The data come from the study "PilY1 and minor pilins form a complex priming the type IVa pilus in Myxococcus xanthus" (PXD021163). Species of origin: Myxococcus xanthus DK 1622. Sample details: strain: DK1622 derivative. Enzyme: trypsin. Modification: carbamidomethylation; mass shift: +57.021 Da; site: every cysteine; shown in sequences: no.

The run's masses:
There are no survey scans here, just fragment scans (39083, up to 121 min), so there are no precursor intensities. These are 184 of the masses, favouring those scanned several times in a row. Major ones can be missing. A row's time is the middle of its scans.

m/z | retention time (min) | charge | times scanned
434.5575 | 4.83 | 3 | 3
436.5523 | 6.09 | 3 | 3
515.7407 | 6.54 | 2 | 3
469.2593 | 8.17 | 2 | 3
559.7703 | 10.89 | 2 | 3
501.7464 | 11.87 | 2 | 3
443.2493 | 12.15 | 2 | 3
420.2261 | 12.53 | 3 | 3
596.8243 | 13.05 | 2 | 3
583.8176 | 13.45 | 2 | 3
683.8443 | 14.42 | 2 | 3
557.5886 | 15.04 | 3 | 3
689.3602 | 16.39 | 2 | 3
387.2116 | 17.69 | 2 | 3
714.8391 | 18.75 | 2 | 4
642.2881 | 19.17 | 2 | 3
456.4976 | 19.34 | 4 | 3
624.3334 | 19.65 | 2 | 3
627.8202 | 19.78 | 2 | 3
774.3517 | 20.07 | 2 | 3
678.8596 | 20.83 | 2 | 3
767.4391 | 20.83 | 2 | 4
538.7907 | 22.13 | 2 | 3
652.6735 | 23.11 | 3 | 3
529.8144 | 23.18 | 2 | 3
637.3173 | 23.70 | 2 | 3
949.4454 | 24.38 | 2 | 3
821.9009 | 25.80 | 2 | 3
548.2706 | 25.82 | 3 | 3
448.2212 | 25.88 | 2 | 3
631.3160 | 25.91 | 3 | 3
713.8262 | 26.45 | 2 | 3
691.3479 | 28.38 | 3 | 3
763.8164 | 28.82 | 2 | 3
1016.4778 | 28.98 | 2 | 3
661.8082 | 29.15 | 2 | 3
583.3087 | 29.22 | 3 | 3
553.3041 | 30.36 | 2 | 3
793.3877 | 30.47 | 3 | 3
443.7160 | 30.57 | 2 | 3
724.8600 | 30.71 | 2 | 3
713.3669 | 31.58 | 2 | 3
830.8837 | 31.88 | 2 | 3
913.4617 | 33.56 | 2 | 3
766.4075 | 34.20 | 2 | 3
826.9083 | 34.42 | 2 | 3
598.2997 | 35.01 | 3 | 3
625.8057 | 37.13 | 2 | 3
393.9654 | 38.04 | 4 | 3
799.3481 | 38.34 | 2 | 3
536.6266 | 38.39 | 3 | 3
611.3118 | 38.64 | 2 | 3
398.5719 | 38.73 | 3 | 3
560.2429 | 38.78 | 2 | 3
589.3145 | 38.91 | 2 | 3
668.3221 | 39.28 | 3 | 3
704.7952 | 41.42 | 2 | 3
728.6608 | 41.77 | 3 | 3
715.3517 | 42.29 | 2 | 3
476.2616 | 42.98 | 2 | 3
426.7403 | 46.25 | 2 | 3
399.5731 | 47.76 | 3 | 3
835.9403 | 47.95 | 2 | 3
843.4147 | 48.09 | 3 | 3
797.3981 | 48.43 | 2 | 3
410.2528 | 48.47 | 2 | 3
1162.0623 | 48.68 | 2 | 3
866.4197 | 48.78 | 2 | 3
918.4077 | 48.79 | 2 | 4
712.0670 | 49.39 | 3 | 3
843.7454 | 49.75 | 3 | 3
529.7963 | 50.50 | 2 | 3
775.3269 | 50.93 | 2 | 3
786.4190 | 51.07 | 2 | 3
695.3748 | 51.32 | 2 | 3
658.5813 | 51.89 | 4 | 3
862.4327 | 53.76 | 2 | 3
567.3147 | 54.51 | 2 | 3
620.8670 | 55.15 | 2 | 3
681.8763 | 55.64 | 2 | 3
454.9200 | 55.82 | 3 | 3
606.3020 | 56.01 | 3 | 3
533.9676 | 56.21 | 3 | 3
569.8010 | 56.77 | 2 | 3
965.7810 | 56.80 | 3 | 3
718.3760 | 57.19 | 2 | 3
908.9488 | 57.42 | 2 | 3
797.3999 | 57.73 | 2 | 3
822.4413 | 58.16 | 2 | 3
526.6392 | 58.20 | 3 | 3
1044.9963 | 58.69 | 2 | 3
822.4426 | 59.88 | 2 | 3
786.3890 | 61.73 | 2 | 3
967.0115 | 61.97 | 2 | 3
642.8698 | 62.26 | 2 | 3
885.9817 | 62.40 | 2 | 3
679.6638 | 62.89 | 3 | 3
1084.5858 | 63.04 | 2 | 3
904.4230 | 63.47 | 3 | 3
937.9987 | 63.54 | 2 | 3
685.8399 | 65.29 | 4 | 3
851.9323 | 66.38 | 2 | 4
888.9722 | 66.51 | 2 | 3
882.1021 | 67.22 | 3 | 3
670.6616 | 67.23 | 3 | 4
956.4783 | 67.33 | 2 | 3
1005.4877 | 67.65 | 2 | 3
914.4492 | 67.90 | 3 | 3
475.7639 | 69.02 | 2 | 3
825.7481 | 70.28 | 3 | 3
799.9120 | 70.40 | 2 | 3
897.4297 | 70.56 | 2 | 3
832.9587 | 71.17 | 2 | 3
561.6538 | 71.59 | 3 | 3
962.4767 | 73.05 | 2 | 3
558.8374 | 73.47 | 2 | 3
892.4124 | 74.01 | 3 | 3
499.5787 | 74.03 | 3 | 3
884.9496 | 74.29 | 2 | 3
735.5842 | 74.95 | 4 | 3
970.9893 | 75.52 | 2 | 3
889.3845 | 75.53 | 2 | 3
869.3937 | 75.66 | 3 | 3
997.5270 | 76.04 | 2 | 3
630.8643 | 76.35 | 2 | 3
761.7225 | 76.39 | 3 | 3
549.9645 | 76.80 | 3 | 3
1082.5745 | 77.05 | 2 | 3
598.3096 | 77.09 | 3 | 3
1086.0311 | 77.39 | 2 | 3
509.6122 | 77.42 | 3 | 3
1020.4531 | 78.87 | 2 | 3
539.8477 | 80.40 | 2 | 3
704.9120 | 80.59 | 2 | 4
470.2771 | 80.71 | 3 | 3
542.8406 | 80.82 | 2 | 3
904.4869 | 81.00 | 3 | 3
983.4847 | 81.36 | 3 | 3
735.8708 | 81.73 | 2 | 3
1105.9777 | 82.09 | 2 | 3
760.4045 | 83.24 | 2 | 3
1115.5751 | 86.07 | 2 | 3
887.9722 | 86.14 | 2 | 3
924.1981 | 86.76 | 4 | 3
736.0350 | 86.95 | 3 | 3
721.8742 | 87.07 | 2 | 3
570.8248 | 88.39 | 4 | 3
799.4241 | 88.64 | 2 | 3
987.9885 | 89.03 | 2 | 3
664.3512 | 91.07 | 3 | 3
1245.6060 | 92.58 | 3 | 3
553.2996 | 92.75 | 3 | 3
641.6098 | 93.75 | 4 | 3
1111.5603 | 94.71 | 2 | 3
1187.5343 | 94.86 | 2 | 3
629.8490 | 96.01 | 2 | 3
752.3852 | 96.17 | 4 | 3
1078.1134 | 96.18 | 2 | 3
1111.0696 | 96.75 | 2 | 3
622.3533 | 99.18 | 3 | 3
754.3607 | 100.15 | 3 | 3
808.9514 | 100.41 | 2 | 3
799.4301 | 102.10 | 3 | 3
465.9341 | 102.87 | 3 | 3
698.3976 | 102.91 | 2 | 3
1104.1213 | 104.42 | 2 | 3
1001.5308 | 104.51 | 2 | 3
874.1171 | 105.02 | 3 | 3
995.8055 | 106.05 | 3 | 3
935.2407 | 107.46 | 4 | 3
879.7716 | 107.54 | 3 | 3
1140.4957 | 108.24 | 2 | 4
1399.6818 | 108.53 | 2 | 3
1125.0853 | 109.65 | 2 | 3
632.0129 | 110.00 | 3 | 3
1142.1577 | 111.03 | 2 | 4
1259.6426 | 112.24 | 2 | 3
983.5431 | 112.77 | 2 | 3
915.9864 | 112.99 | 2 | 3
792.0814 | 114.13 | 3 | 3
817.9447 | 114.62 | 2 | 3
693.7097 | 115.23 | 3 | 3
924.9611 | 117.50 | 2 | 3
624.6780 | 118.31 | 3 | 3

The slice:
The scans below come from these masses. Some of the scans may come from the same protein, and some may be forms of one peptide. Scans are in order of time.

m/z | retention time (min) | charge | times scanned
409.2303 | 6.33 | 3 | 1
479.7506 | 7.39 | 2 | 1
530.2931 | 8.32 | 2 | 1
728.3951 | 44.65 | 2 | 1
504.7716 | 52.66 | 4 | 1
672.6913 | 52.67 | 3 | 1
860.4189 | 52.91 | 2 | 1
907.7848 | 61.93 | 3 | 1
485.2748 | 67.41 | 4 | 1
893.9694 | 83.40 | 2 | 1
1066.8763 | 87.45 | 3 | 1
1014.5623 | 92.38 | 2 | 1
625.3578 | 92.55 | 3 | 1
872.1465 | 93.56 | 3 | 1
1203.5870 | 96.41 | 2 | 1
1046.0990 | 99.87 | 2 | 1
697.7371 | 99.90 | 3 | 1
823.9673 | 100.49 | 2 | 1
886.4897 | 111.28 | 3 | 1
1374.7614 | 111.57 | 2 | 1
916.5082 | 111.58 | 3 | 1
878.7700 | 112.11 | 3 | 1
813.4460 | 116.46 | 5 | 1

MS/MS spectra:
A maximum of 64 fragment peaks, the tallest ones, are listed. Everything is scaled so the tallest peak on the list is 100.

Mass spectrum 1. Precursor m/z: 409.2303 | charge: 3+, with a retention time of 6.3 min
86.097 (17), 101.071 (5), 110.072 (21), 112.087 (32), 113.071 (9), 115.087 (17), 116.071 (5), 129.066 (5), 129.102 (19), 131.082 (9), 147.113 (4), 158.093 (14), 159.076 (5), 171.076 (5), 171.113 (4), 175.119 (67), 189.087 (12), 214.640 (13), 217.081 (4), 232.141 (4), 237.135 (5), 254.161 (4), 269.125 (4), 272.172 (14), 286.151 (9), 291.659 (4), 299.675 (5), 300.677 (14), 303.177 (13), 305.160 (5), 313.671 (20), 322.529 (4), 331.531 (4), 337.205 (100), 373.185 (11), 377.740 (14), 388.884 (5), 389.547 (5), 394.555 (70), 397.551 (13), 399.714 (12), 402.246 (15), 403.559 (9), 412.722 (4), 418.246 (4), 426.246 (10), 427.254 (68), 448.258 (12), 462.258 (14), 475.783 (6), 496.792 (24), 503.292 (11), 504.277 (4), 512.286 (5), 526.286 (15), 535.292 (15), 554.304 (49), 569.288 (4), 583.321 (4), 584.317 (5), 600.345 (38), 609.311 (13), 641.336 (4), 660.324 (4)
Matched peaks: 101.071 [immonium Q], 112.087 [immonium R-17], 158.093 [y1-17], 175.119 [y1], 189.087 [a2], 217.081 [b2], 254.161 [int(RP)], 286.151 [y2-17], 300.677 [y5(2+)], 303.177 [y2], 305.160 [b5-17(2+)], 313.671 [b5(2+)], 337.205 [y8(3+)], 373.185 [b3], 402.246 [y3], 403.559 [p-17(3+)], 412.722 [b7(2+)], 418.246 [y7-18(2+)], 427.254 [y7(2+)], 462.258 [b8(2+)], 496.792 [y8-17(2+)], 503.292 [y4], 526.286 [b9(2+)], 554.304 [y9-17(2+)], 583.321 [y5-17], 600.345 [y5], 609.311 [b5-17]
Best candidate: TDRPRPTVQR, very high

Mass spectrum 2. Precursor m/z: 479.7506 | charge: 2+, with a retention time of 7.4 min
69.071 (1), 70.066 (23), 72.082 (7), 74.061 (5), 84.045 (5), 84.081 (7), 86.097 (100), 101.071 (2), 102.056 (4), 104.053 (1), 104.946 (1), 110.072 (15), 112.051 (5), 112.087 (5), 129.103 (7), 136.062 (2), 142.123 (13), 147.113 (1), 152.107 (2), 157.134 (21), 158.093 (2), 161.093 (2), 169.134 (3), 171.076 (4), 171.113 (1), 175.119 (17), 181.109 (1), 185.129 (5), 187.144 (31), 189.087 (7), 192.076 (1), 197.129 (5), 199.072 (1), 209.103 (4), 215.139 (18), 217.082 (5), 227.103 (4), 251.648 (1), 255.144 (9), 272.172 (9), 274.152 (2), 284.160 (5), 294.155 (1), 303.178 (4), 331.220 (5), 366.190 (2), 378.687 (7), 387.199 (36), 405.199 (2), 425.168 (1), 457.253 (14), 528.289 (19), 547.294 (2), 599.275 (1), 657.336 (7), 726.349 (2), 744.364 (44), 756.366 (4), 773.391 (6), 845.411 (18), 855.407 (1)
Matched peaks: 70.066 [immonium P], 74.061 [immonium T], 84.045 [immonium E-18], 86.097 [immonium L/I], 101.071 [immonium Q], 102.056 [immonium E], 112.087 [immonium R-17], 158.093 [y1-17], 161.093 [int(TS-28)], 171.076 [int(TS-18)], 175.119 [y1], 187.144 [a2], 189.087 [int(TS)], 197.129 [b2-18], 199.072 [int(SE-18)], 215.139 [b2], 217.082 [int(SE)], 255.144 [y2-17], 272.172 [y2], 284.160 [b3-18], 457.253 [y4], 528.289 [y5], 657.336 [y6], 726.349 [y7-18], 744.364 [y7], 845.411 [y8]
Best candidate: ITSEAGQPR, very high

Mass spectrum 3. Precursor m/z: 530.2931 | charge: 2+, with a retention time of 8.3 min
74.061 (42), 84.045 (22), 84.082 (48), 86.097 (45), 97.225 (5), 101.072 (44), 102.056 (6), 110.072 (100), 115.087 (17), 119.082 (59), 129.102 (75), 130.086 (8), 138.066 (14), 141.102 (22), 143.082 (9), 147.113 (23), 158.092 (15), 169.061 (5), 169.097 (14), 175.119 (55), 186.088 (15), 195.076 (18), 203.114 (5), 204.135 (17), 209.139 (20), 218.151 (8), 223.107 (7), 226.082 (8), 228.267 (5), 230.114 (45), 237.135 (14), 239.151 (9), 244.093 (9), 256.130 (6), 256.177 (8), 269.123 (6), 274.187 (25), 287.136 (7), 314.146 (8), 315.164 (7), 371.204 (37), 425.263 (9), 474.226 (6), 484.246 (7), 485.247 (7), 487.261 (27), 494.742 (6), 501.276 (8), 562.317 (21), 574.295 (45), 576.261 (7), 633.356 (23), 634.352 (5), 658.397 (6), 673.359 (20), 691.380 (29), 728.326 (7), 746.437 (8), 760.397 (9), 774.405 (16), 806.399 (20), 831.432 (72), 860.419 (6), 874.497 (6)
Matched peaks: 84.045 [immonium Q-17], 86.097 [immonium L/I], 101.072 [immonium Q], 110.072 [immonium H], 158.092 [a2], 169.061 [b2-17], 175.119 [y1], 186.088 [b2], 314.146 [b3], 425.263 [y3], 562.317 [y4], 633.356 [y5], 746.437 [y6], 874.497 [y7]
Best candidate: ANQLAHHLR, very high
Probable co-eluting peptide: TQGTVSPSGAR (2+), giving 230.114 [b2], 287.136 [b3], 487.261 [y5], 574.295 [y6], 673.359 [y7], 774.405 [y8], 831.432 [y9]

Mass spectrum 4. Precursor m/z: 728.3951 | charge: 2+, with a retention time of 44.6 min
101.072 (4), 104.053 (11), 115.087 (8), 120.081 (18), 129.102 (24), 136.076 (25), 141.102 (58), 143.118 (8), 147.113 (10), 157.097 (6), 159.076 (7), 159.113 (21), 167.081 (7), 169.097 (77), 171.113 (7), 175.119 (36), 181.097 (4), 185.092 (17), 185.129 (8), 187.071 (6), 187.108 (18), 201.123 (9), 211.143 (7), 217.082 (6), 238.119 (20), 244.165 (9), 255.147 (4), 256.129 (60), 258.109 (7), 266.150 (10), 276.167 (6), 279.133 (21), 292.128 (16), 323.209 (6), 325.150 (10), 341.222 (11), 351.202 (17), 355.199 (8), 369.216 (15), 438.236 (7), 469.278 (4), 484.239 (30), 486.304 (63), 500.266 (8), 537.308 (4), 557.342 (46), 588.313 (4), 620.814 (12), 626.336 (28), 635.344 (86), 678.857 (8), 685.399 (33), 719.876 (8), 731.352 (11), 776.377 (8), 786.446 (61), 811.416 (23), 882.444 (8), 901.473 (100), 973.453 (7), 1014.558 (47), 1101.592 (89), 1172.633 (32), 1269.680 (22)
Matched peaks: 101.072 [immonium Q], 157.097 [int(SP-28)], 159.076 [int(AS)], 159.113 [a2], 167.081 [int(SP-18)], 169.097 [b2-18], 175.119 [y1], 185.092 [int(SP)], 187.108 [b2], 201.123 [int(SL)], 211.143 [int(PL)], 217.082 [int(DT)], 238.119 [int(SPA-18)], 256.129 [int(SPA)], 266.150 [b3-18], 276.167 [y2], 355.199 [b4], 369.216 [int(PASL)], 469.278 [y4-17], 484.239 [int(PASLD)], 486.304 [y4], 537.308 [b6-18], 557.342 [y5], 626.336 [y12-18(2+)], 635.344 [y12(2+)], 678.857 [y13(2+)], 685.399 [y6], 719.876 [p-17(2+)], 786.446 [y7], 901.473 [y8], 1014.558 [y9], 1101.592 [y10], 1172.633 [y11], 1269.680 [y12]
Best candidate: VSPASLDTQAPLTR, very high

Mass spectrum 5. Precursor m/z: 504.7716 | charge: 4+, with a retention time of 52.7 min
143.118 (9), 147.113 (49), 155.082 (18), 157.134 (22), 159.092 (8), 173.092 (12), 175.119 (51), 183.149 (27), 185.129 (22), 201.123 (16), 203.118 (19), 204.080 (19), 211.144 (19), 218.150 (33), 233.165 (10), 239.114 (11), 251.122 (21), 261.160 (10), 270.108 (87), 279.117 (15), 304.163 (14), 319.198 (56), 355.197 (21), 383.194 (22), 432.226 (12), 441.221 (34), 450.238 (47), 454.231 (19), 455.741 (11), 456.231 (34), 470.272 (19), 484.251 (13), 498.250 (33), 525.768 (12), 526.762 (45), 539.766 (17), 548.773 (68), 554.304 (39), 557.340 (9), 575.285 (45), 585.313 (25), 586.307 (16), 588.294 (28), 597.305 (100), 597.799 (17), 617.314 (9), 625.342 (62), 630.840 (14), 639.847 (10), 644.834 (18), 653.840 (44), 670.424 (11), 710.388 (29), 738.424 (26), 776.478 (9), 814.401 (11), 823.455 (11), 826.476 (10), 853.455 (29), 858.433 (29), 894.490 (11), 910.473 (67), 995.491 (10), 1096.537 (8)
Matched peaks: 147.113 [y1], 201.123 [y2-17], 218.150 [y2], 319.198 [y3], 432.226 [y4-18], 450.238 [y4], 470.272 [b4], 498.250 [b9(2+)], 539.766 [b10-18(2+)], 548.773 [b10(2+)], 588.294 [b11-18(2+)], 597.305 [y5], 644.834 [b12-18(2+)], 653.840 [b12(2+)], 710.388 [y6], 858.433 [b8], 995.491 [b9], 1096.537 [b10]
Best candidate: LRAEESTAHTPIIFMTAK, very high

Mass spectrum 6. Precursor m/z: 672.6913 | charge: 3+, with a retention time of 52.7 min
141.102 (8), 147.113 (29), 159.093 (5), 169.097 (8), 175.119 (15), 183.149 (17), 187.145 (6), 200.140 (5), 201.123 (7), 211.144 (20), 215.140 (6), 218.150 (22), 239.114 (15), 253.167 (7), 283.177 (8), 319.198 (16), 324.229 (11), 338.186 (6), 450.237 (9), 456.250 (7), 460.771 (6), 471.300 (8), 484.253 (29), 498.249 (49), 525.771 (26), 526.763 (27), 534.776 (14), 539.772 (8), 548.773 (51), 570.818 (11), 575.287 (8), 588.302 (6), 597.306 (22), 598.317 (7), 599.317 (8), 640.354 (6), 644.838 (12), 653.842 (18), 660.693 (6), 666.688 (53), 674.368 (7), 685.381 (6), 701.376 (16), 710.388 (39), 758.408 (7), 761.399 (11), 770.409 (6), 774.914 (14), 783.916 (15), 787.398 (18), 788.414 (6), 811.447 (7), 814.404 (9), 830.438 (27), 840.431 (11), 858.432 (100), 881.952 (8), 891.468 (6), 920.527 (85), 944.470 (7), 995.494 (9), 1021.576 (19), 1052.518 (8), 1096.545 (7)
The same neutral mass as scan 5, at another charge and at about the same time. Recurring here: that scan's b10(2+), b12(2+), y1, y2, y3, y4, y5 and y6.
Matched peaks: 147.113 [y1], 183.149 [int(PI-28)], 200.140 [y2-18], 201.123 [y2-17], 211.144 [int(PI)], 218.150 [y2], 239.114 [int(HT)], 253.167 [b2-17], 319.198 [y3], 324.229 [int(PII)], 450.237 [y4], 460.771 [y8(2+)], 471.300 [int(PIIF)], 498.249 [b9(2+)], 539.772 [b10-18(2+)], 548.773 [b10(2+)], 570.818 [y10-18(2+)], 597.306 [y5], 599.317 [b5], 644.838 [b12-18(2+)], 653.842 [b12(2+)], 666.688 [p-18(3+)], 701.376 [b13-18(2+)], 710.388 [y6], 774.914 [b14-18(2+)], 783.916 [b14(2+)], 787.398 [b7], 830.438 [a8], 858.432 [b8], 920.527 [y8], 995.494 [b9], 1021.576 [y9], 1096.545 [b10]
Best candidate: LRAEESTAHTPIIFMTAK, very high

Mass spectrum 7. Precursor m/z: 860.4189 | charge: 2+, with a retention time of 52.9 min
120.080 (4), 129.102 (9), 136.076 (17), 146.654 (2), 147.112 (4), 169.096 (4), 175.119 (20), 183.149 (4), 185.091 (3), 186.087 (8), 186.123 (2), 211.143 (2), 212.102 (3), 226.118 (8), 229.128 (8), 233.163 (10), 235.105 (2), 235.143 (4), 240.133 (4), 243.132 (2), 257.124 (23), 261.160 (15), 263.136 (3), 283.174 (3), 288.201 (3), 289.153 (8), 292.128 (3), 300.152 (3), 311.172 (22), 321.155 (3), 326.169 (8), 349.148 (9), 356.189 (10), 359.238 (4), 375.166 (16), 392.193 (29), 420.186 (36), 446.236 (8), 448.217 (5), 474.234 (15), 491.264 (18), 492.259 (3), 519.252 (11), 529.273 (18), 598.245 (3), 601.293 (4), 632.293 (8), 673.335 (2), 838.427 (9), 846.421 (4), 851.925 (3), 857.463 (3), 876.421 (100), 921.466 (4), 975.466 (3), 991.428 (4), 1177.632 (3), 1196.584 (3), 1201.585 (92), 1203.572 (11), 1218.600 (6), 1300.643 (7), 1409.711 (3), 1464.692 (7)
Matched peaks: 136.076 [immonium Y], 175.119 [y1], 183.149 [int(PL-28)], 185.091 [int(PS)], 186.087 [b3], 211.143 [int(PL)], 226.118 [int(PQ)], 229.128 [a4], 235.105 [int(AY)], 235.143 [int(YV-28)], 257.124 [b4], 263.136 [int(YV)], 292.128 [int(GAY)], 326.169 [int(PLD)], 349.148 [int(GGAY)], 392.193 [a5], 420.186 [b5], 491.264 [a6], 519.252 [b6], 529.273 [y4], 601.293 [y10(2+)], 876.421 [y7], 1201.585 [y10], 1300.643 [y11]
Best candidate: AGGAYVPLDPSYPQER, high

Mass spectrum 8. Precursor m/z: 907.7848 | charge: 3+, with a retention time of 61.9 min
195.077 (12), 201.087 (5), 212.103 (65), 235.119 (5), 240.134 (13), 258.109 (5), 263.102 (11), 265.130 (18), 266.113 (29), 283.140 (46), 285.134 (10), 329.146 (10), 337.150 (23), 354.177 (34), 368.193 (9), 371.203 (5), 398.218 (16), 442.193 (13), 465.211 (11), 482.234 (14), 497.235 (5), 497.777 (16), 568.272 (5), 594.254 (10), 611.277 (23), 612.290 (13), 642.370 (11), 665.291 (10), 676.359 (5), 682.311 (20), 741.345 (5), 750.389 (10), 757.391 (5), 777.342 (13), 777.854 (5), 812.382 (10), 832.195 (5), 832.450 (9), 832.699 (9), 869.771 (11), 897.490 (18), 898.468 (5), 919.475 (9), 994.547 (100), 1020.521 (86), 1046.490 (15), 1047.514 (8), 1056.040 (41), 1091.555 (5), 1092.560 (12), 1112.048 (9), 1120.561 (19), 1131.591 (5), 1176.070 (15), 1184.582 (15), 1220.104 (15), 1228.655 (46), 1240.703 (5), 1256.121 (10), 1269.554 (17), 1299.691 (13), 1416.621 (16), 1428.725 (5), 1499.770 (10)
Matched peaks: 195.077 [b2-17], 201.087 [int(EA)], 212.103 [b2], 235.119 [int(PH)], 240.134 [int(PAA)], 258.109 [int(QE)], 265.130 [b3-18], 266.113 [b3-17], 283.140 [b3], 329.146 [int(AQE)], 337.150 [b4-17], 354.177 [b4], 368.193 [int(PAAQ)], 442.193 [int(PSEQ)], 465.211 [b5-17], 482.234 [b5], 497.235 [int(PAAQE)], 497.777 [y9(2+)], 568.272 [int(PAAQEA)], 594.254 [b6-17], 611.277 [b6], 642.370 [y5], 665.291 [b7-17], 682.311 [b7], 750.389 [y14(2+)], 869.771 [y25(3+)], 897.490 [y8], 919.475 [y17-18(2+)], 994.547 [y9], 1020.521 [y19(2+)], 1047.514 [y20-17(2+)], 1056.040 [y20(2+)], 1112.048 [y21-17(2+)], 1120.561 [y21(2+)], 1131.591 [y10], 1176.070 [y22-17(2+)], 1184.582 [y22(2+)], 1220.104 [y23(2+)], 1228.655 [y11], 1299.691 [y12], 1428.725 [y13], 1499.770 [y14]
Best candidate: NPAAQEAPSEQVAEAPHPPGTPAWLR, very high

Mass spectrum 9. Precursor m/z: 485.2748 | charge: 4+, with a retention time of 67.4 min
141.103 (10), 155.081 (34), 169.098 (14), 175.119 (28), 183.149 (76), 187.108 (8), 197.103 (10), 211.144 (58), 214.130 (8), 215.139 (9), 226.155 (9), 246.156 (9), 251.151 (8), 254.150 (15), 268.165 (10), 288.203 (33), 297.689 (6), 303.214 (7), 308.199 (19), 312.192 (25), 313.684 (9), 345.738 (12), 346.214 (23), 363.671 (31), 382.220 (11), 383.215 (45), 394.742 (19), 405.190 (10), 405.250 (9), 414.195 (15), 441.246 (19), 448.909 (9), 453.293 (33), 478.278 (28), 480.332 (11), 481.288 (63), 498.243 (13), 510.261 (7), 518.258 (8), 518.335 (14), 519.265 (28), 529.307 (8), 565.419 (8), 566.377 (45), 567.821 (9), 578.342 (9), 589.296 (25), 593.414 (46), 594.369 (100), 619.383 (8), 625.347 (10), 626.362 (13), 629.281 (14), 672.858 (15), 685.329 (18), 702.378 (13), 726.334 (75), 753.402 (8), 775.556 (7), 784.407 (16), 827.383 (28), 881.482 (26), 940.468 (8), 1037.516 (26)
Matched peaks: 141.103 [int(PA-28)], 169.098 [int(PA)], 175.119 [y1], 183.149 [int(LP-28)], 197.103 [b2-17], 211.144 [int(LP)], 214.130 [b2], 215.139 [int(LT)], 246.156 [y2], 268.165 [int(PAV)], 297.689 [b6(2+)], 308.199 [int(LPP)], 312.192 [int(PLT)], 346.214 [b7(2+)], 363.671 [y6(2+)], 382.220 [b4], 383.215 [y3], 394.742 [b8(2+)], 405.190 [y7-18(2+)], 405.250 [int(PPLP)], 414.195 [y7(2+)], 448.909 [y12(3+)], 453.293 [a5], 481.288 [b5], 498.243 [y4], 510.261 [y9-18(2+)], 518.335 [int(PPLPL)], 519.265 [y9(2+)], 566.377 [a6], 594.369 [b6], 619.383 [int(PPLPLT)], 629.281 [y5], 672.858 [y12(2+)], 726.334 [y6], 827.383 [y7], 940.468 [y8], 1037.516 [y9]
Best candidate: GRPAVLPPLPLTPMDHAR, very high

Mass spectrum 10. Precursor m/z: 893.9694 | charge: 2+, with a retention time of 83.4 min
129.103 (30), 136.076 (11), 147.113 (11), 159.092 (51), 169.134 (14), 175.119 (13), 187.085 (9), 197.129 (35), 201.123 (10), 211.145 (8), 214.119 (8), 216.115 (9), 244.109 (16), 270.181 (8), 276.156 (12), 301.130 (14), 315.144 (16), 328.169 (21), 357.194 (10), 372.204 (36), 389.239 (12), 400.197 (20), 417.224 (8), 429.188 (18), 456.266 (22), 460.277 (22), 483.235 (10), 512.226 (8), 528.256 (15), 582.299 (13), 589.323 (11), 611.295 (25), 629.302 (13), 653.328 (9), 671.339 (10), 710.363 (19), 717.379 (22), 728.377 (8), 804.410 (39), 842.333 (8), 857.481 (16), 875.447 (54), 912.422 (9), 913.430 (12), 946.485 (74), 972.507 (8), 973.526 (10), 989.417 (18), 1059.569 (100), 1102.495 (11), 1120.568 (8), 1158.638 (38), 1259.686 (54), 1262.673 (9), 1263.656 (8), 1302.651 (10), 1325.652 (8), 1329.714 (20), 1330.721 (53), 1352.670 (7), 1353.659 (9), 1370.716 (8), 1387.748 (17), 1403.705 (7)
Matched peaks: 129.103 [a2], 147.113 [y1], 159.092 [immonium W], 201.123 [int(TV)], 214.119 [b3], 216.115 [int(GW-28)], 244.109 [int(GW)], 276.156 [y2], 301.130 [int(GGW)], 315.144 [int(WQ)], 372.204 [a4], 389.239 [y3], 400.197 [b4], 429.188 [int(GGWQ)], 460.277 [y4], 528.256 [b5], 589.323 [y5], 611.295 [b6-18], 629.302 [b6], 710.363 [b7-18], 717.379 [y7], 728.377 [b7], 804.410 [y8], 875.447 [y9], 946.485 [y10], 1059.569 [y11], 1158.638 [y12], 1259.686 [y13], 1370.716 [y14-17], 1387.748 [y14]
Best candidate: VGGWQTVLAASGAEALEK, very high

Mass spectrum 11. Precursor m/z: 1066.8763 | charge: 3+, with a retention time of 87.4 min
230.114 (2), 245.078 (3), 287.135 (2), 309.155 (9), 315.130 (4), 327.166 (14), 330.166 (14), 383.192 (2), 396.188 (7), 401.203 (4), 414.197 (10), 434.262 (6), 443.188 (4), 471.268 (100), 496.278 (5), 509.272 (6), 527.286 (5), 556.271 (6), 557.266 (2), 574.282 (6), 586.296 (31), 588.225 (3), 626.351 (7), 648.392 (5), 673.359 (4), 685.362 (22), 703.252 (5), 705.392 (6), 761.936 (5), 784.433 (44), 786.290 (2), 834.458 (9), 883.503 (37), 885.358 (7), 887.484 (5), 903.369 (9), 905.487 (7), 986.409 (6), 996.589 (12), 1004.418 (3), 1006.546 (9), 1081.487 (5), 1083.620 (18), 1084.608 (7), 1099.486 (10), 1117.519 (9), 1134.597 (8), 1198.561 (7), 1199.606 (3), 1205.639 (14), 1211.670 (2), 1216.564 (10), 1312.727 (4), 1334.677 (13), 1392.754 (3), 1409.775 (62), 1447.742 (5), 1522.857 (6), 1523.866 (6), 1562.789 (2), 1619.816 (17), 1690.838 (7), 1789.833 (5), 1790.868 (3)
Matched peaks: 230.114 [int(TQ)], 245.078 [b2], 287.135 [int(TGQ)], 309.155 [int(PTQ-18)], 327.166 [int(PTQ)], 414.197 [int(PTQS)], 471.268 [y4], 527.286 [int(PTQSL)], 586.296 [y5], 588.225 [b6], 626.351 [int(PTQSLV)], 685.362 [y6], 703.252 [b7], 705.392 [y13(2+)], 761.936 [y14(2+)], 784.433 [y7], 786.290 [b8-18], 883.503 [y8], 885.358 [b9-18], 903.369 [b9], 986.409 [b10-18], 996.589 [y9], 1004.418 [b10], 1083.620 [y10], 1099.486 [b11-18], 1117.519 [b11], 1198.561 [b12-18], 1211.670 [y11], 1216.564 [b12], 1312.727 [y12], 1392.754 [y13-17], 1409.775 [y13], 1522.857 [y14], 1523.866 [y14 isotope], 1789.833 [b18]
Best candidate: DEGTGQDTVTLVSSGTQLPTQSLVVVDPQAR, very high
Probable co-eluting peptide: TIDLAGDLEAQTAGETLSSLK (2+), giving 330.166 [b3], 434.262 [y4], 648.392 [y6], 834.458 [y8], 1006.546 [y10], 1134.597 [y11], 1205.639 [y12], 1334.677 [y13], 1562.789 [y15], 1619.816 [y16]

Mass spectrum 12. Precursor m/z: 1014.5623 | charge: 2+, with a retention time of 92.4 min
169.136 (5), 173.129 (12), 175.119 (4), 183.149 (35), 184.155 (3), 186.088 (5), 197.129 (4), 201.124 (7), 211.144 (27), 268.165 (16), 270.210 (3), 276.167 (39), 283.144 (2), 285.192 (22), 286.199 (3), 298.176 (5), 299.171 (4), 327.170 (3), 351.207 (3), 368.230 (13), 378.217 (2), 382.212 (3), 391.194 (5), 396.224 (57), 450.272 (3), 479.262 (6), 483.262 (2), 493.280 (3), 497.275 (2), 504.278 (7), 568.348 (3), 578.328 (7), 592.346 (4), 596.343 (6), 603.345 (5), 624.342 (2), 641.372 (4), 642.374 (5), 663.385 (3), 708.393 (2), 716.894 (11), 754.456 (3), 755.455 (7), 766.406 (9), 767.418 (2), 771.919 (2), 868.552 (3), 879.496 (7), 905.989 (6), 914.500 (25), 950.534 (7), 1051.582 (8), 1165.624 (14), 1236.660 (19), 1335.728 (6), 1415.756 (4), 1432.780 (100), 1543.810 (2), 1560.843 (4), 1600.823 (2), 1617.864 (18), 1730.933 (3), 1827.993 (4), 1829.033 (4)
Matched peaks: 173.129 [a2], 175.119 [y1], 183.149 [int(PI-28)], 186.088 [int(GQ)], 197.129 [int(VP)], 201.124 [b2], 211.144 [int(PI)], 268.165 [int(PIG)], 276.167 [y2], 298.176 [b3], 299.171 [int(IGQ)], 391.194 [y3], 396.224 [int(PIGQ)], 450.272 [b5-18], 493.280 [int(PIGQP)], 504.278 [y4], 568.348 [a6], 578.328 [b6-18], 592.346 [int(PIGQPV)], 596.343 [b6], 603.345 [y5], 716.894 [y13(2+)], 766.406 [y6], 771.919 [y14-18(2+)], 879.496 [y7], 905.989 [y17-17(2+)], 914.500 [y17(2+)], 950.534 [y8], 1051.582 [y9], 1165.624 [y10], 1236.660 [y11], 1335.728 [y12], 1415.756 [y13-17], 1432.780 [y13], 1543.810 [y14-17], 1560.843 [y14], 1600.823 [y15-17], 1617.864 [y15], 1730.933 [y16], 1827.993 [y17]
Best candidate: TVPIGQPVANTALYVLDTR, very high

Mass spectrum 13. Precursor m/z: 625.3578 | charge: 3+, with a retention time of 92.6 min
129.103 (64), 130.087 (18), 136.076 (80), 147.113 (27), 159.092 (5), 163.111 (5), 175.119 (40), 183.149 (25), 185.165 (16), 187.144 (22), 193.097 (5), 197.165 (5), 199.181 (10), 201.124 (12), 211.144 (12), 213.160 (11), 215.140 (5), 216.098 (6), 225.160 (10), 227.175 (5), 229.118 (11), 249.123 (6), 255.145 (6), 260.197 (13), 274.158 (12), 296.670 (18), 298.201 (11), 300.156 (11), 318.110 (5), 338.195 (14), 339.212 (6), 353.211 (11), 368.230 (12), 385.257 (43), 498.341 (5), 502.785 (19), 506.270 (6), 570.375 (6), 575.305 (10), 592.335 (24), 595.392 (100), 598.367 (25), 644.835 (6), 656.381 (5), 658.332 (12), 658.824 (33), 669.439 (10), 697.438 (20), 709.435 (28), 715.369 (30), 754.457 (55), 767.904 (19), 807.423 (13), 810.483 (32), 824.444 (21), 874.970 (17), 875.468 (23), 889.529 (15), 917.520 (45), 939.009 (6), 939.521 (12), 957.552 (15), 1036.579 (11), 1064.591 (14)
Matched peaks: 136.076 [immonium Y], 175.119 [y1], 183.149 [int(PL-28)], 185.165 [int(LV-28)], 201.124 [int(LS)], 211.144 [int(PL)], 213.160 [int(LV)], 216.098 [int(TN)], 249.123 [int(FT)], 298.201 [y5(2+)], 368.230 [y3-17], 385.257 [y3], 498.341 [y4], 570.375 [a6], 595.392 [y5], 598.367 [b6], 669.439 [a7], 697.438 [b7], 709.435 [y6], 754.457 [b8], 810.483 [y7], 889.529 [a9], 917.520 [b9], 957.552 [y8], 1064.591 [b10]
Best candidate: ARLSGLVGYFTNPLPLR, very high

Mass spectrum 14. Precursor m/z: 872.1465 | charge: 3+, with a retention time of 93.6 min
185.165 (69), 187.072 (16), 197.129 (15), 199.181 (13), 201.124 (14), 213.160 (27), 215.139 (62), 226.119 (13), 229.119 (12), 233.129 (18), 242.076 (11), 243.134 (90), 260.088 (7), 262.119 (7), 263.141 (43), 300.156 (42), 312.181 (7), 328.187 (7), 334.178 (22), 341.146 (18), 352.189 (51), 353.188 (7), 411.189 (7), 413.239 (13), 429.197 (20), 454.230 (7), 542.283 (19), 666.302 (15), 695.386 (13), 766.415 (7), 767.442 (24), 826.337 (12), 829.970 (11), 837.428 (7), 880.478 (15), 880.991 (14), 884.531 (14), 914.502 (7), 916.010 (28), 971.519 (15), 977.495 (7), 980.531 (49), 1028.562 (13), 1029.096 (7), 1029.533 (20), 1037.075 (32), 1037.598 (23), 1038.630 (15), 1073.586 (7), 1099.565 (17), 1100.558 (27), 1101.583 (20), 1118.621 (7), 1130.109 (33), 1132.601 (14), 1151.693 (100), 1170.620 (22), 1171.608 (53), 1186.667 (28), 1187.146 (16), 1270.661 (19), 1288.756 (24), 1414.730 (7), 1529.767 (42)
Matched peaks: 185.165 [int(VL-28)], 187.072 [int(GE)], 213.160 [int(VL)], 215.139 [a2], 243.134 [b2], 300.156 [int(ELG)], 413.239 [b4], 429.197 [int(ELGE)], 542.283 [b5], 829.970 [y15(2+)], 837.428 [b8-18], 880.478 [y16(2+)], 884.531 [y8], 916.010 [y17(2+)], 971.519 [y18-18(2+)], 980.531 [y18(2+)], 1028.562 [y19-17(2+)], 1029.533 [b19(2+)], 1037.075 [y19(2+)], 1037.598 [y10-17], 1101.583 [y20(2+)], 1130.109 [y21(2+)], 1151.693 [y11], 1186.667 [y22(2+)], 1288.756 [y12]
Best candidate: IELGEIEATLEQHPAVQQAVVLAR, very high

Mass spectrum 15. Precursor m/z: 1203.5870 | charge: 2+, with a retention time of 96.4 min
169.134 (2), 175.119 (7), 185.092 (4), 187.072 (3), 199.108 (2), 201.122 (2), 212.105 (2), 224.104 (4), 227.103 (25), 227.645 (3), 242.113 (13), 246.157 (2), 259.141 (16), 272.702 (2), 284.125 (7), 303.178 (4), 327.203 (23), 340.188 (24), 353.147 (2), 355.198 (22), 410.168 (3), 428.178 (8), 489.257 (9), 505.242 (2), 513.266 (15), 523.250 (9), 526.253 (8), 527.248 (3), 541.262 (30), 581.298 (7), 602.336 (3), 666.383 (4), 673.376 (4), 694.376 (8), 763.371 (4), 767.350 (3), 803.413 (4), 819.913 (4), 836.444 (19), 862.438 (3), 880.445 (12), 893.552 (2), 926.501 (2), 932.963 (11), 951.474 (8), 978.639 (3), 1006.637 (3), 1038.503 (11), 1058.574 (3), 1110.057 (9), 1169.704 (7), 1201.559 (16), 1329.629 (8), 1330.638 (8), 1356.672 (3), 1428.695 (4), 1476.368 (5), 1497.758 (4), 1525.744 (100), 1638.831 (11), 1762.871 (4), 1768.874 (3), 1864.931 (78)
Matched peaks: 175.119 [y1], 185.092 [int(PS)], 187.072 [b2], 199.108 [int(EP-28)], 224.104 [int(PSG-18)], 227.103 [int(EP)], 242.113 [int(PSG)], 284.125 [b3], 303.178 [y2], 340.188 [int(LPE)], 353.147 [b4-18], 355.198 [int(PSGL)], 410.168 [b5-18], 428.178 [b5], 489.257 [y3], 513.266 [a6], 523.250 [b6-18], 541.262 [b6], 581.298 [int(PSGLPE)], 602.336 [y4], 673.376 [y5], 763.371 [y12(2+)], 767.350 [b8], 819.913 [y13(2+)], 836.444 [y6], 862.438 [b9-18], 880.445 [b9], 932.963 [y15(2+)], 951.474 [y7], 1038.503 [y8], 1110.057 [y19(2+)], 1201.559 [y9], 1329.629 [y10], 1330.638 [y10 isotope], 1428.695 [y11], 1525.744 [y12], 1638.831 [y13], 1864.931 [y15]
Best candidate: GEPSGLPELPVQYSDYALWQR as its M+1 isotope, high

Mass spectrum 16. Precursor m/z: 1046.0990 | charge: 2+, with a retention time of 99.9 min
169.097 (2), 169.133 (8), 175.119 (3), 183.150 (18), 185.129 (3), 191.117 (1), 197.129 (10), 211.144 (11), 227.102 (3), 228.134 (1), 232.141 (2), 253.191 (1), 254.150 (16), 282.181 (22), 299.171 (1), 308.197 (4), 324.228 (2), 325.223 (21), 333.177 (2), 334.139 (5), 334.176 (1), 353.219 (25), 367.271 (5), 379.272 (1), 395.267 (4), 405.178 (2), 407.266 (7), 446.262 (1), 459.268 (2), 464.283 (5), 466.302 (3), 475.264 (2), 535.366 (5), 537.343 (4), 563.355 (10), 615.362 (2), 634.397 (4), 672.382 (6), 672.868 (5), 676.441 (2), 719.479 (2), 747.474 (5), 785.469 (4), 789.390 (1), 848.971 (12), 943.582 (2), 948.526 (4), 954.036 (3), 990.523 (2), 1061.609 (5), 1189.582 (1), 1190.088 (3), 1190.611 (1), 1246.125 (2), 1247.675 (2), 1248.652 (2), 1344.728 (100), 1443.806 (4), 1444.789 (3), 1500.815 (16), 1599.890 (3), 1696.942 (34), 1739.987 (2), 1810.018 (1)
Matched peaks: 169.097 [int(AP)], 169.133 [int(PV-28)], 175.119 [y1], 183.150 [int(PL-28)], 185.129 [b2], 197.129 [int(PV)], 211.144 [int(PL)], 228.134 [int(VQ)], 232.141 [y2], 254.150 [int(PVG)], 282.181 [b3], 308.197 [int(PLP)], 334.176 [int(YIG)], 353.219 [int(PVGV)], 367.271 [a4], 395.267 [b4], 407.266 [int(PLPV)], 459.268 [y4], 563.355 [int(PLPVGV)], 615.362 [y6], 672.382 [y7], 672.868 [y13(2+)], 719.479 [a8], 747.474 [b8], 785.469 [y8], 848.971 [y17(2+)], 948.526 [y9], 954.036 [y19(2+)], 1061.609 [y10], 1247.675 [y12], 1344.728 [y13], 1443.806 [y14], 1500.815 [y15], 1599.890 [y16], 1696.942 [y17], 1810.018 [y18]
Best candidate: LAPLPVGVPGELYIGGVQVGR, very high

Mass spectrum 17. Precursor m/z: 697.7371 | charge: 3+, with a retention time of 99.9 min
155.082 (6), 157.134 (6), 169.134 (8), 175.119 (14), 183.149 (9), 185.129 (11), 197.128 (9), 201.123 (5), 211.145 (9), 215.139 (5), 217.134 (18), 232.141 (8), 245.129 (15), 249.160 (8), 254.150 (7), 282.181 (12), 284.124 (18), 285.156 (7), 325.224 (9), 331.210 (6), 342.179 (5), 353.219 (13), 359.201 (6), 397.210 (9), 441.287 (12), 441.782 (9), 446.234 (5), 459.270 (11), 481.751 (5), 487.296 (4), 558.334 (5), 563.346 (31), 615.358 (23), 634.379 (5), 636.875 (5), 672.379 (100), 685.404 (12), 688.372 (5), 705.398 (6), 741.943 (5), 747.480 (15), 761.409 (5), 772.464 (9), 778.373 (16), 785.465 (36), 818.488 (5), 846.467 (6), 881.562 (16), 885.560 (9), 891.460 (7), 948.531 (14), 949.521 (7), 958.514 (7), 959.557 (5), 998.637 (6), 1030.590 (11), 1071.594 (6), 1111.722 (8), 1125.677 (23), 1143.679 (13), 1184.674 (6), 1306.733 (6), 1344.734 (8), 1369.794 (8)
The same neutral mass as scan 16, in a different charge state and at about the same time. The peaks in common include that scan's y1, y2, y4, y6, y7, y8, y9 and y13.
Matched peaks: 155.082 [int(PG)], 157.134 [a2], 169.134 [int(PV-28)], 175.119 [y1], 183.149 [int(PL-28)], 185.129 [b2], 197.128 [int(PV)], 211.145 [int(PL)], 232.141 [y2], 254.150 [int(PVG)], 282.181 [b3], 284.124 [int(PGE)], 285.156 [int(GVQ)], 331.210 [y3], 342.179 [int(GGVQ)], 353.219 [int(PVGV)], 397.210 [int(PGEL)], 459.270 [y4], 558.334 [y5], 615.358 [y6], 672.379 [y7], 747.480 [b8], 785.465 [y8], 948.531 [y9], 1030.590 [b11], 1125.677 [b12-18], 1143.679 [b12], 1306.733 [b13], 1344.734 [y13]
Best candidate: LAPLPVGVPGELYIGGVQVGR, very high

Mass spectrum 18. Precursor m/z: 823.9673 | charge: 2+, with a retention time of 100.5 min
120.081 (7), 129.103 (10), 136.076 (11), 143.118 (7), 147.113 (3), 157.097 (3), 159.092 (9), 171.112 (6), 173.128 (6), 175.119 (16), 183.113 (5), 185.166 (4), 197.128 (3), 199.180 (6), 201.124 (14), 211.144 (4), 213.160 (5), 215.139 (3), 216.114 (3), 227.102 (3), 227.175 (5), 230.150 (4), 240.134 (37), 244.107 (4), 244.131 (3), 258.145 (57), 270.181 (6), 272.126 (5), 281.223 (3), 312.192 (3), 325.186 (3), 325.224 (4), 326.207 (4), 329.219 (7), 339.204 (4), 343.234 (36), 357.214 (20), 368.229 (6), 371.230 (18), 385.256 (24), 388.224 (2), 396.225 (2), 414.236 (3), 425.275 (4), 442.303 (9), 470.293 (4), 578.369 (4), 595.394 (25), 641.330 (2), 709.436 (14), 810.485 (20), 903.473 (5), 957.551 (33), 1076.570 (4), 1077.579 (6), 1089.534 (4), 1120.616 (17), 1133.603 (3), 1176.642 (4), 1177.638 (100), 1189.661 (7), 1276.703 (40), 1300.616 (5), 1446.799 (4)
Relative to scan 13, this peptide measures about 227.13 Da lighter. The peaks in common include scan 13's y1, y3, y5, y6, y7 and y8. Shifted by that mass: that scan's b6 to 371.230 (b4 here).
Matched peaks: 120.081 [immonium F], 129.103 [int(VG-28)], 136.076 [immonium Y], 143.118 [int(GL-28)], 157.097 [int(VG)], 171.112 [int(GL)], 173.128 [a2], 175.119 [y1], 183.113 [b2-18], 185.166 [int(LV-28)], 201.124 [b2], 211.144 [int(PL)], 213.160 [int(LV)], 230.150 [a3], 240.134 [b3-18], 258.145 [b3], 270.181 [int(GLV)], 325.186 [int(NPL)], 343.234 [a4], 357.214 [int(SGLV)], 368.229 [y3-17], 371.230 [b4], 385.256 [y3], 442.303 [a5], 470.293 [b5], 578.369 [y5-17], 595.394 [y5], 709.436 [y6], 810.485 [y7], 957.551 [y8], 1120.616 [y9], 1177.638 [y10], 1276.703 [y11], 1446.799 [y13]
Best candidate: LSGLVGYFTNPLPLR, very high

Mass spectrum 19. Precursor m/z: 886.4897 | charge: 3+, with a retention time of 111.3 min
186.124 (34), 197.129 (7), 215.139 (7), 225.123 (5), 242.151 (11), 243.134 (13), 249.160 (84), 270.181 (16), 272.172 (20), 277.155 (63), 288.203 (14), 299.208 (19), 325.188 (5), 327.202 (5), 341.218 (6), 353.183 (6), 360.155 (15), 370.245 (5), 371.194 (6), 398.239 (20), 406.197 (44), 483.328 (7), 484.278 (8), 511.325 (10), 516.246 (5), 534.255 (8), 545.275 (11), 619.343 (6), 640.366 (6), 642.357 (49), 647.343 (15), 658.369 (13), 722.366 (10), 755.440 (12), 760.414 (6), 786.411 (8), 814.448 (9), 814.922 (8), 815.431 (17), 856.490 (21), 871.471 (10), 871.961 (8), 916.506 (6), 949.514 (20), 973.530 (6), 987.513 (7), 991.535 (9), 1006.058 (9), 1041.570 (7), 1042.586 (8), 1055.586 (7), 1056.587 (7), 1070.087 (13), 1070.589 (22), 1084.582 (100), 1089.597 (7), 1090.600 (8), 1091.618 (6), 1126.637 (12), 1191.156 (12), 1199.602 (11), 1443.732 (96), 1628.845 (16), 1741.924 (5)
Matched peaks: 186.124 [int(GK)], 197.129 [int(TL-18)], 215.139 [int(TL)], 225.123 [int(LE-18)], 242.151 [int(LGA)], 243.134 [int(LE)], 249.160 [a2], 270.181 [int(LGV)], 277.155 [b2], 288.203 [y2], 299.208 [int(IGK)], 327.202 [int(GVIG)], 341.218 [int(ALGV)], 353.183 [int(QEI-18)], 360.155 [int(PFD)], 371.194 [int(QEI)], 406.197 [b3], 619.343 [a6], 642.357 [y5], 647.343 [b6], 722.366 [y12(2+)], 755.440 [y6], 760.414 [b7], 786.411 [y13(2+)], 814.922 [y14(2+)], 856.490 [y7], 871.471 [y15(2+)], 916.506 [b9], 949.514 [y17(2+)], 987.513 [y8], 1006.058 [y18(2+)], 1041.570 [y19(2+)], 1070.087 [y20(2+)], 1070.589 [y20(2+) isotope], 1084.582 [y9], 1126.637 [y21(2+)], 1191.156 [y22(2+)], 1199.602 [y10], 1443.732 [y12], 1628.845 [y14], 1741.924 [y15]
Best candidate: YLELGALGVIGKPFDPMTLPQEIR, high

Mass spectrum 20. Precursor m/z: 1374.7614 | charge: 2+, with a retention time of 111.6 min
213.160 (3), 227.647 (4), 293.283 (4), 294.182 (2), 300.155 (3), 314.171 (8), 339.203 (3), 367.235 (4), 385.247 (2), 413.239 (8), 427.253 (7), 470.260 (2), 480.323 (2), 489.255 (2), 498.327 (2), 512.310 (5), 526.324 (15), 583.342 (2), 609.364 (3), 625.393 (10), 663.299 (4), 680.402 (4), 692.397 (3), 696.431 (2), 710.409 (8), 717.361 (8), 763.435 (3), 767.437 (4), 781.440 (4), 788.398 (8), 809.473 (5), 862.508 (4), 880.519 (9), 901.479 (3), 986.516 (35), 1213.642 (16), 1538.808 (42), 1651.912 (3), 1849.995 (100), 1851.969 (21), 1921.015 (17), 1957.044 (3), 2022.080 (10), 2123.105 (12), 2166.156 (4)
Matched peaks: 213.160 [b2], 300.155 [int(EAV)], 314.171 [int(LEA)], 413.239 [int(LEAV)], 427.253 [int(LLEA)], 498.327 [a5], 526.324 [b5], 625.393 [b6], 663.299 [y5], 809.473 [b8-18], 880.519 [b9-18], 986.516 [y8], 1213.642 [y10], 1538.808 [y13], 1849.995 [y16], 1921.015 [y17], 2022.080 [y18]
Best candidate: VLLEAVTTAPTLPIDQVPLLTEEER as its M+1 isotope, high

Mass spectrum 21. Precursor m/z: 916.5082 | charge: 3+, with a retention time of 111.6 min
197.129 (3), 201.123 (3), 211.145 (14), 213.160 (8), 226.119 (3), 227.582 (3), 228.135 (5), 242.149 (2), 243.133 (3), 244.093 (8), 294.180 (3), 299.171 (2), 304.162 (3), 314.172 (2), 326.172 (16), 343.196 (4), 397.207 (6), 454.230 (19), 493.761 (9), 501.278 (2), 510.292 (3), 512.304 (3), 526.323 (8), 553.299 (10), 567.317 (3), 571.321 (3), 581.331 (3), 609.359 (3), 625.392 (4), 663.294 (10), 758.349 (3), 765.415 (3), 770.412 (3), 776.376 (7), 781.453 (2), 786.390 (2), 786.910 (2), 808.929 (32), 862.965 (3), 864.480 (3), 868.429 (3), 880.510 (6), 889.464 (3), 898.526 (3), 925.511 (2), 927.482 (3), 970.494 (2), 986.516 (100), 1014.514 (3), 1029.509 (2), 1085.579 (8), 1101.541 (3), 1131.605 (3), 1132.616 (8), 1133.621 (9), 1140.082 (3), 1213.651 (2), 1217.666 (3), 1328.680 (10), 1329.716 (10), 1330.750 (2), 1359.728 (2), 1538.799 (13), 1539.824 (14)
Matched peaks: 197.129 [int(VP)], 201.123 [int(VT)], 211.145 [int(LP)], 213.160 [b2], 228.135 [int(QV)], 243.133 [int(LE)], 244.093 [int(DQ)], 304.162 [y2], 314.172 [int(LEA)], 326.172 [int(PID)], 454.230 [int(PIDQ)], 493.761 [y8(2+)], 526.323 [b5], 553.299 [int(PIDQV)], 625.392 [b6], 663.294 [y5], 776.376 [y6], 880.510 [b9-18], 889.464 [y7], 898.526 [b9], 986.516 [y8], 1085.579 [y9], 1213.651 [y10], 1328.680 [y11], 1538.799 [y13]
Best candidate: VLLEAVTTAPTLPIDQVPLLTEEER, very high

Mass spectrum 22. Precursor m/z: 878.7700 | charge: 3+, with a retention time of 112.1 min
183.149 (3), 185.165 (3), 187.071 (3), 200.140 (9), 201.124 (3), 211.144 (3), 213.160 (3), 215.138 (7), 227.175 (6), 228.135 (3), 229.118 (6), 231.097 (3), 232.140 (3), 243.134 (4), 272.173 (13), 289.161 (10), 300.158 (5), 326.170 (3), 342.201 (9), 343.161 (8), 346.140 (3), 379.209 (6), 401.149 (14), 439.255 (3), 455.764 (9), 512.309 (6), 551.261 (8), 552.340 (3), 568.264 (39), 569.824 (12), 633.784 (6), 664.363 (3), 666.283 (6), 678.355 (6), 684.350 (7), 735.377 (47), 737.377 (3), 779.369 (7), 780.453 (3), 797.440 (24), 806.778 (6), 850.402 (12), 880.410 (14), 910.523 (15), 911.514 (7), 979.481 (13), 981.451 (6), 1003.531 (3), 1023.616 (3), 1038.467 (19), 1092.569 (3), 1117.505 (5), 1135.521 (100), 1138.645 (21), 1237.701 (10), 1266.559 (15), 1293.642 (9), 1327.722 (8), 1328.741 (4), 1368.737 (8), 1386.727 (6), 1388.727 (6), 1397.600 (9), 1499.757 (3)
Matched peaks: 201.124 [int(DL-28)], 227.175 [int(LI)], 229.118 [int(DL)], 231.097 [b2], 232.140 [y2], 326.170 [int(PDL)], 342.201 [int(DLI)], 346.140 [int(DVM)], 379.209 [y3], 401.149 [int(PGMD)], 439.255 [int(PDLI)], 455.764 [b8(2+)], 512.309 [b9(2+)], 552.340 [int(PDLIL)], 568.264 [y11(2+)], 569.824 [b10(2+)], 633.784 [y12(2+)], 678.355 [y6], 684.350 [b6], 735.377 [y7], 797.440 [b7], 850.402 [y8], 910.523 [b8], 981.451 [y9], 1023.616 [b9], 1038.467 [y10], 1117.505 [y11-18], 1135.521 [y11], 1138.645 [b10], 1237.701 [b11], 1266.559 [y12], 1368.737 [b12], 1397.600 [y13]
Best candidate: TEKPDLILLDVMMPGMDGPTTFGR, very high
Probable co-eluting peptide: ELSVACLPLMTQGGSIVTLDFDNR (3+), giving 243.134 [b2], 289.161 [y2], 551.261 [y4], 666.283 [y5], 779.369 [y6], 880.410 [y7], 979.481 [y8], 1092.569 [y9], 1293.642 [y12]

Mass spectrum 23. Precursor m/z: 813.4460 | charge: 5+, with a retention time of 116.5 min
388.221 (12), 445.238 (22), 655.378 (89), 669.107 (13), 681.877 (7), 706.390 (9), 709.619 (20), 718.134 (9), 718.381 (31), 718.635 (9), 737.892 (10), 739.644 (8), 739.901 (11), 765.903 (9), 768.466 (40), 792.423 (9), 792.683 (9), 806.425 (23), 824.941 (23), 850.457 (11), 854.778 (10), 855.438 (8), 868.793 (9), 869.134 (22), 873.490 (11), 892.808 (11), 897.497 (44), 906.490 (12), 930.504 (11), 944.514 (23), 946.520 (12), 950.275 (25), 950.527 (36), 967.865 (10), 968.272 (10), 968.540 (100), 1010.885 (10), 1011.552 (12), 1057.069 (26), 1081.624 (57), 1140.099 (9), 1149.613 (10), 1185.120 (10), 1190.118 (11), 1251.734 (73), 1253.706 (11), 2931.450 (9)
Matched peaks: 388.221 [y4], 445.238 [y5], 655.378 [y7], 768.466 [y8], 854.778 [b24(3+)], 897.497 [y9], 950.527 [y10-18], 968.540 [y10], 1081.624 [y11], 1140.099 [b21(2+)], 1251.734 [y13]
Best candidate: GHAPTPATLRDFLAERLPGFMVPSHIGILAELPLGPSGK, high

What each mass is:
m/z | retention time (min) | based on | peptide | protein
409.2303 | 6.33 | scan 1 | TDRPRPTVQR | Non-ribosomal peptide synthase (Q1D438)
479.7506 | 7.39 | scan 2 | ITSEAGQPR | Non-ribosomal peptide synthase (Q1D438)
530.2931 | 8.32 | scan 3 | ANQLAHHLR | Non-ribosomal peptide synthase (Q1D438)
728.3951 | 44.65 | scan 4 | VSPASLDTQAPLTR | Non-ribosomal peptide synthase (Q1D438)
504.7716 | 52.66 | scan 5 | LRAEESTAHTPIIFMTAK | Response regulator (Q1CVV1)
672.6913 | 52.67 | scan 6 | LRAEESTAHTPIIFMTAK | Response regulator (Q1CVV1)
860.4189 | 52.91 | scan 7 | AGGAYVPLDPSYPQER | Non-ribosomal peptide synthase (Q1D438)
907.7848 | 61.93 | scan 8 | NPAAQEAPSEQVAEAPHPPGTPAWLR | Non-ribosomal peptide synthase (Q1D438)
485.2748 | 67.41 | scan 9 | GRPAVLPPLPLTPMDHAR | Non-ribosomal peptide synthase (Q1D438)
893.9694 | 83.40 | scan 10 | VGGWQTVLAASGAEALEK | Response regulator (Q1CVV1)
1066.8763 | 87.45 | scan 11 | DEGTGQDTVTLVSSGTQLPTQSLVVVDPQAR | Non-ribosomal peptide synthase (Q1D438)
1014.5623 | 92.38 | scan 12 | TVPIGQPVANTALYVLDTR | Non-ribosomal peptide synthase (Q1D438)
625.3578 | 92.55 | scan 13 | ARLSGLVGYFTNPLPLR | Non-ribosomal peptide synthase (Q1D438)
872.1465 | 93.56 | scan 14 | IELGEIEATLEQHPAVQQAVVLAR | Non-ribosomal peptide synthase (Q1D438)
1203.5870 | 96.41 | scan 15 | GEPSGLPELPVQYSDYALWQR as its M+1 isotope | Non-ribosomal peptide synthase (Q1D438)
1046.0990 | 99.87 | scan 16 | LAPLPVGVPGELYIGGVQVGR | Non-ribosomal peptide synthase (Q1D438)
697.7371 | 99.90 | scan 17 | LAPLPVGVPGELYIGGVQVGR | Non-ribosomal peptide synthase (Q1D438)
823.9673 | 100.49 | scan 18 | LSGLVGYFTNPLPLR | Non-ribosomal peptide synthase (Q1D438)
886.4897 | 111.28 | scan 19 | YLELGALGVIGKPFDPMTLPQEIR | Response regulator (Q1CVV1)
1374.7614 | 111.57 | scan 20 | VLLEAVTTAPTLPIDQVPLLTEEER as its M+1 isotope | Non-ribosomal peptide synthase (Q1D438)
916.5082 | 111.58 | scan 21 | VLLEAVTTAPTLPIDQVPLLTEEER | Non-ribosomal peptide synthase (Q1D438)
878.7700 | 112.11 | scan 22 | TEKPDLILLDVMMPGMDGPTTFGR | Response regulator (Q1CVV1)
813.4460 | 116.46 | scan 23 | GHAPTPATLRDFLAERLPGFMVPSHIGILAELPLGPSGK | Non-ribosomal peptide synthase (Q1D438)

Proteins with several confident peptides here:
- Scans 1, 2, 3, 4, 7, 8, 9, 11, 12, 13, 14, 15, 16, 17, 18, 20, 21 and 23: 16 peptides of Non-ribosomal peptide synthase (MXAN_4414, Q1D438). These scans cover residues 370-400, 583-608, 617-630, 748-756, 845-862, 966-982, 1118-1142, 1194-1202, 1232-1247, 1472-1511, 1569-1592, 1609-1647, 1921-1941 and 1970-1979 of its 3906 residues.
- Scans 5, 6, 10, 19 and 22: 4 peptides of Response regulator (MXAN_7364, Q1CVV1). These scans cover residues 21-38, 41-82 and 91-114 of its 119 residues.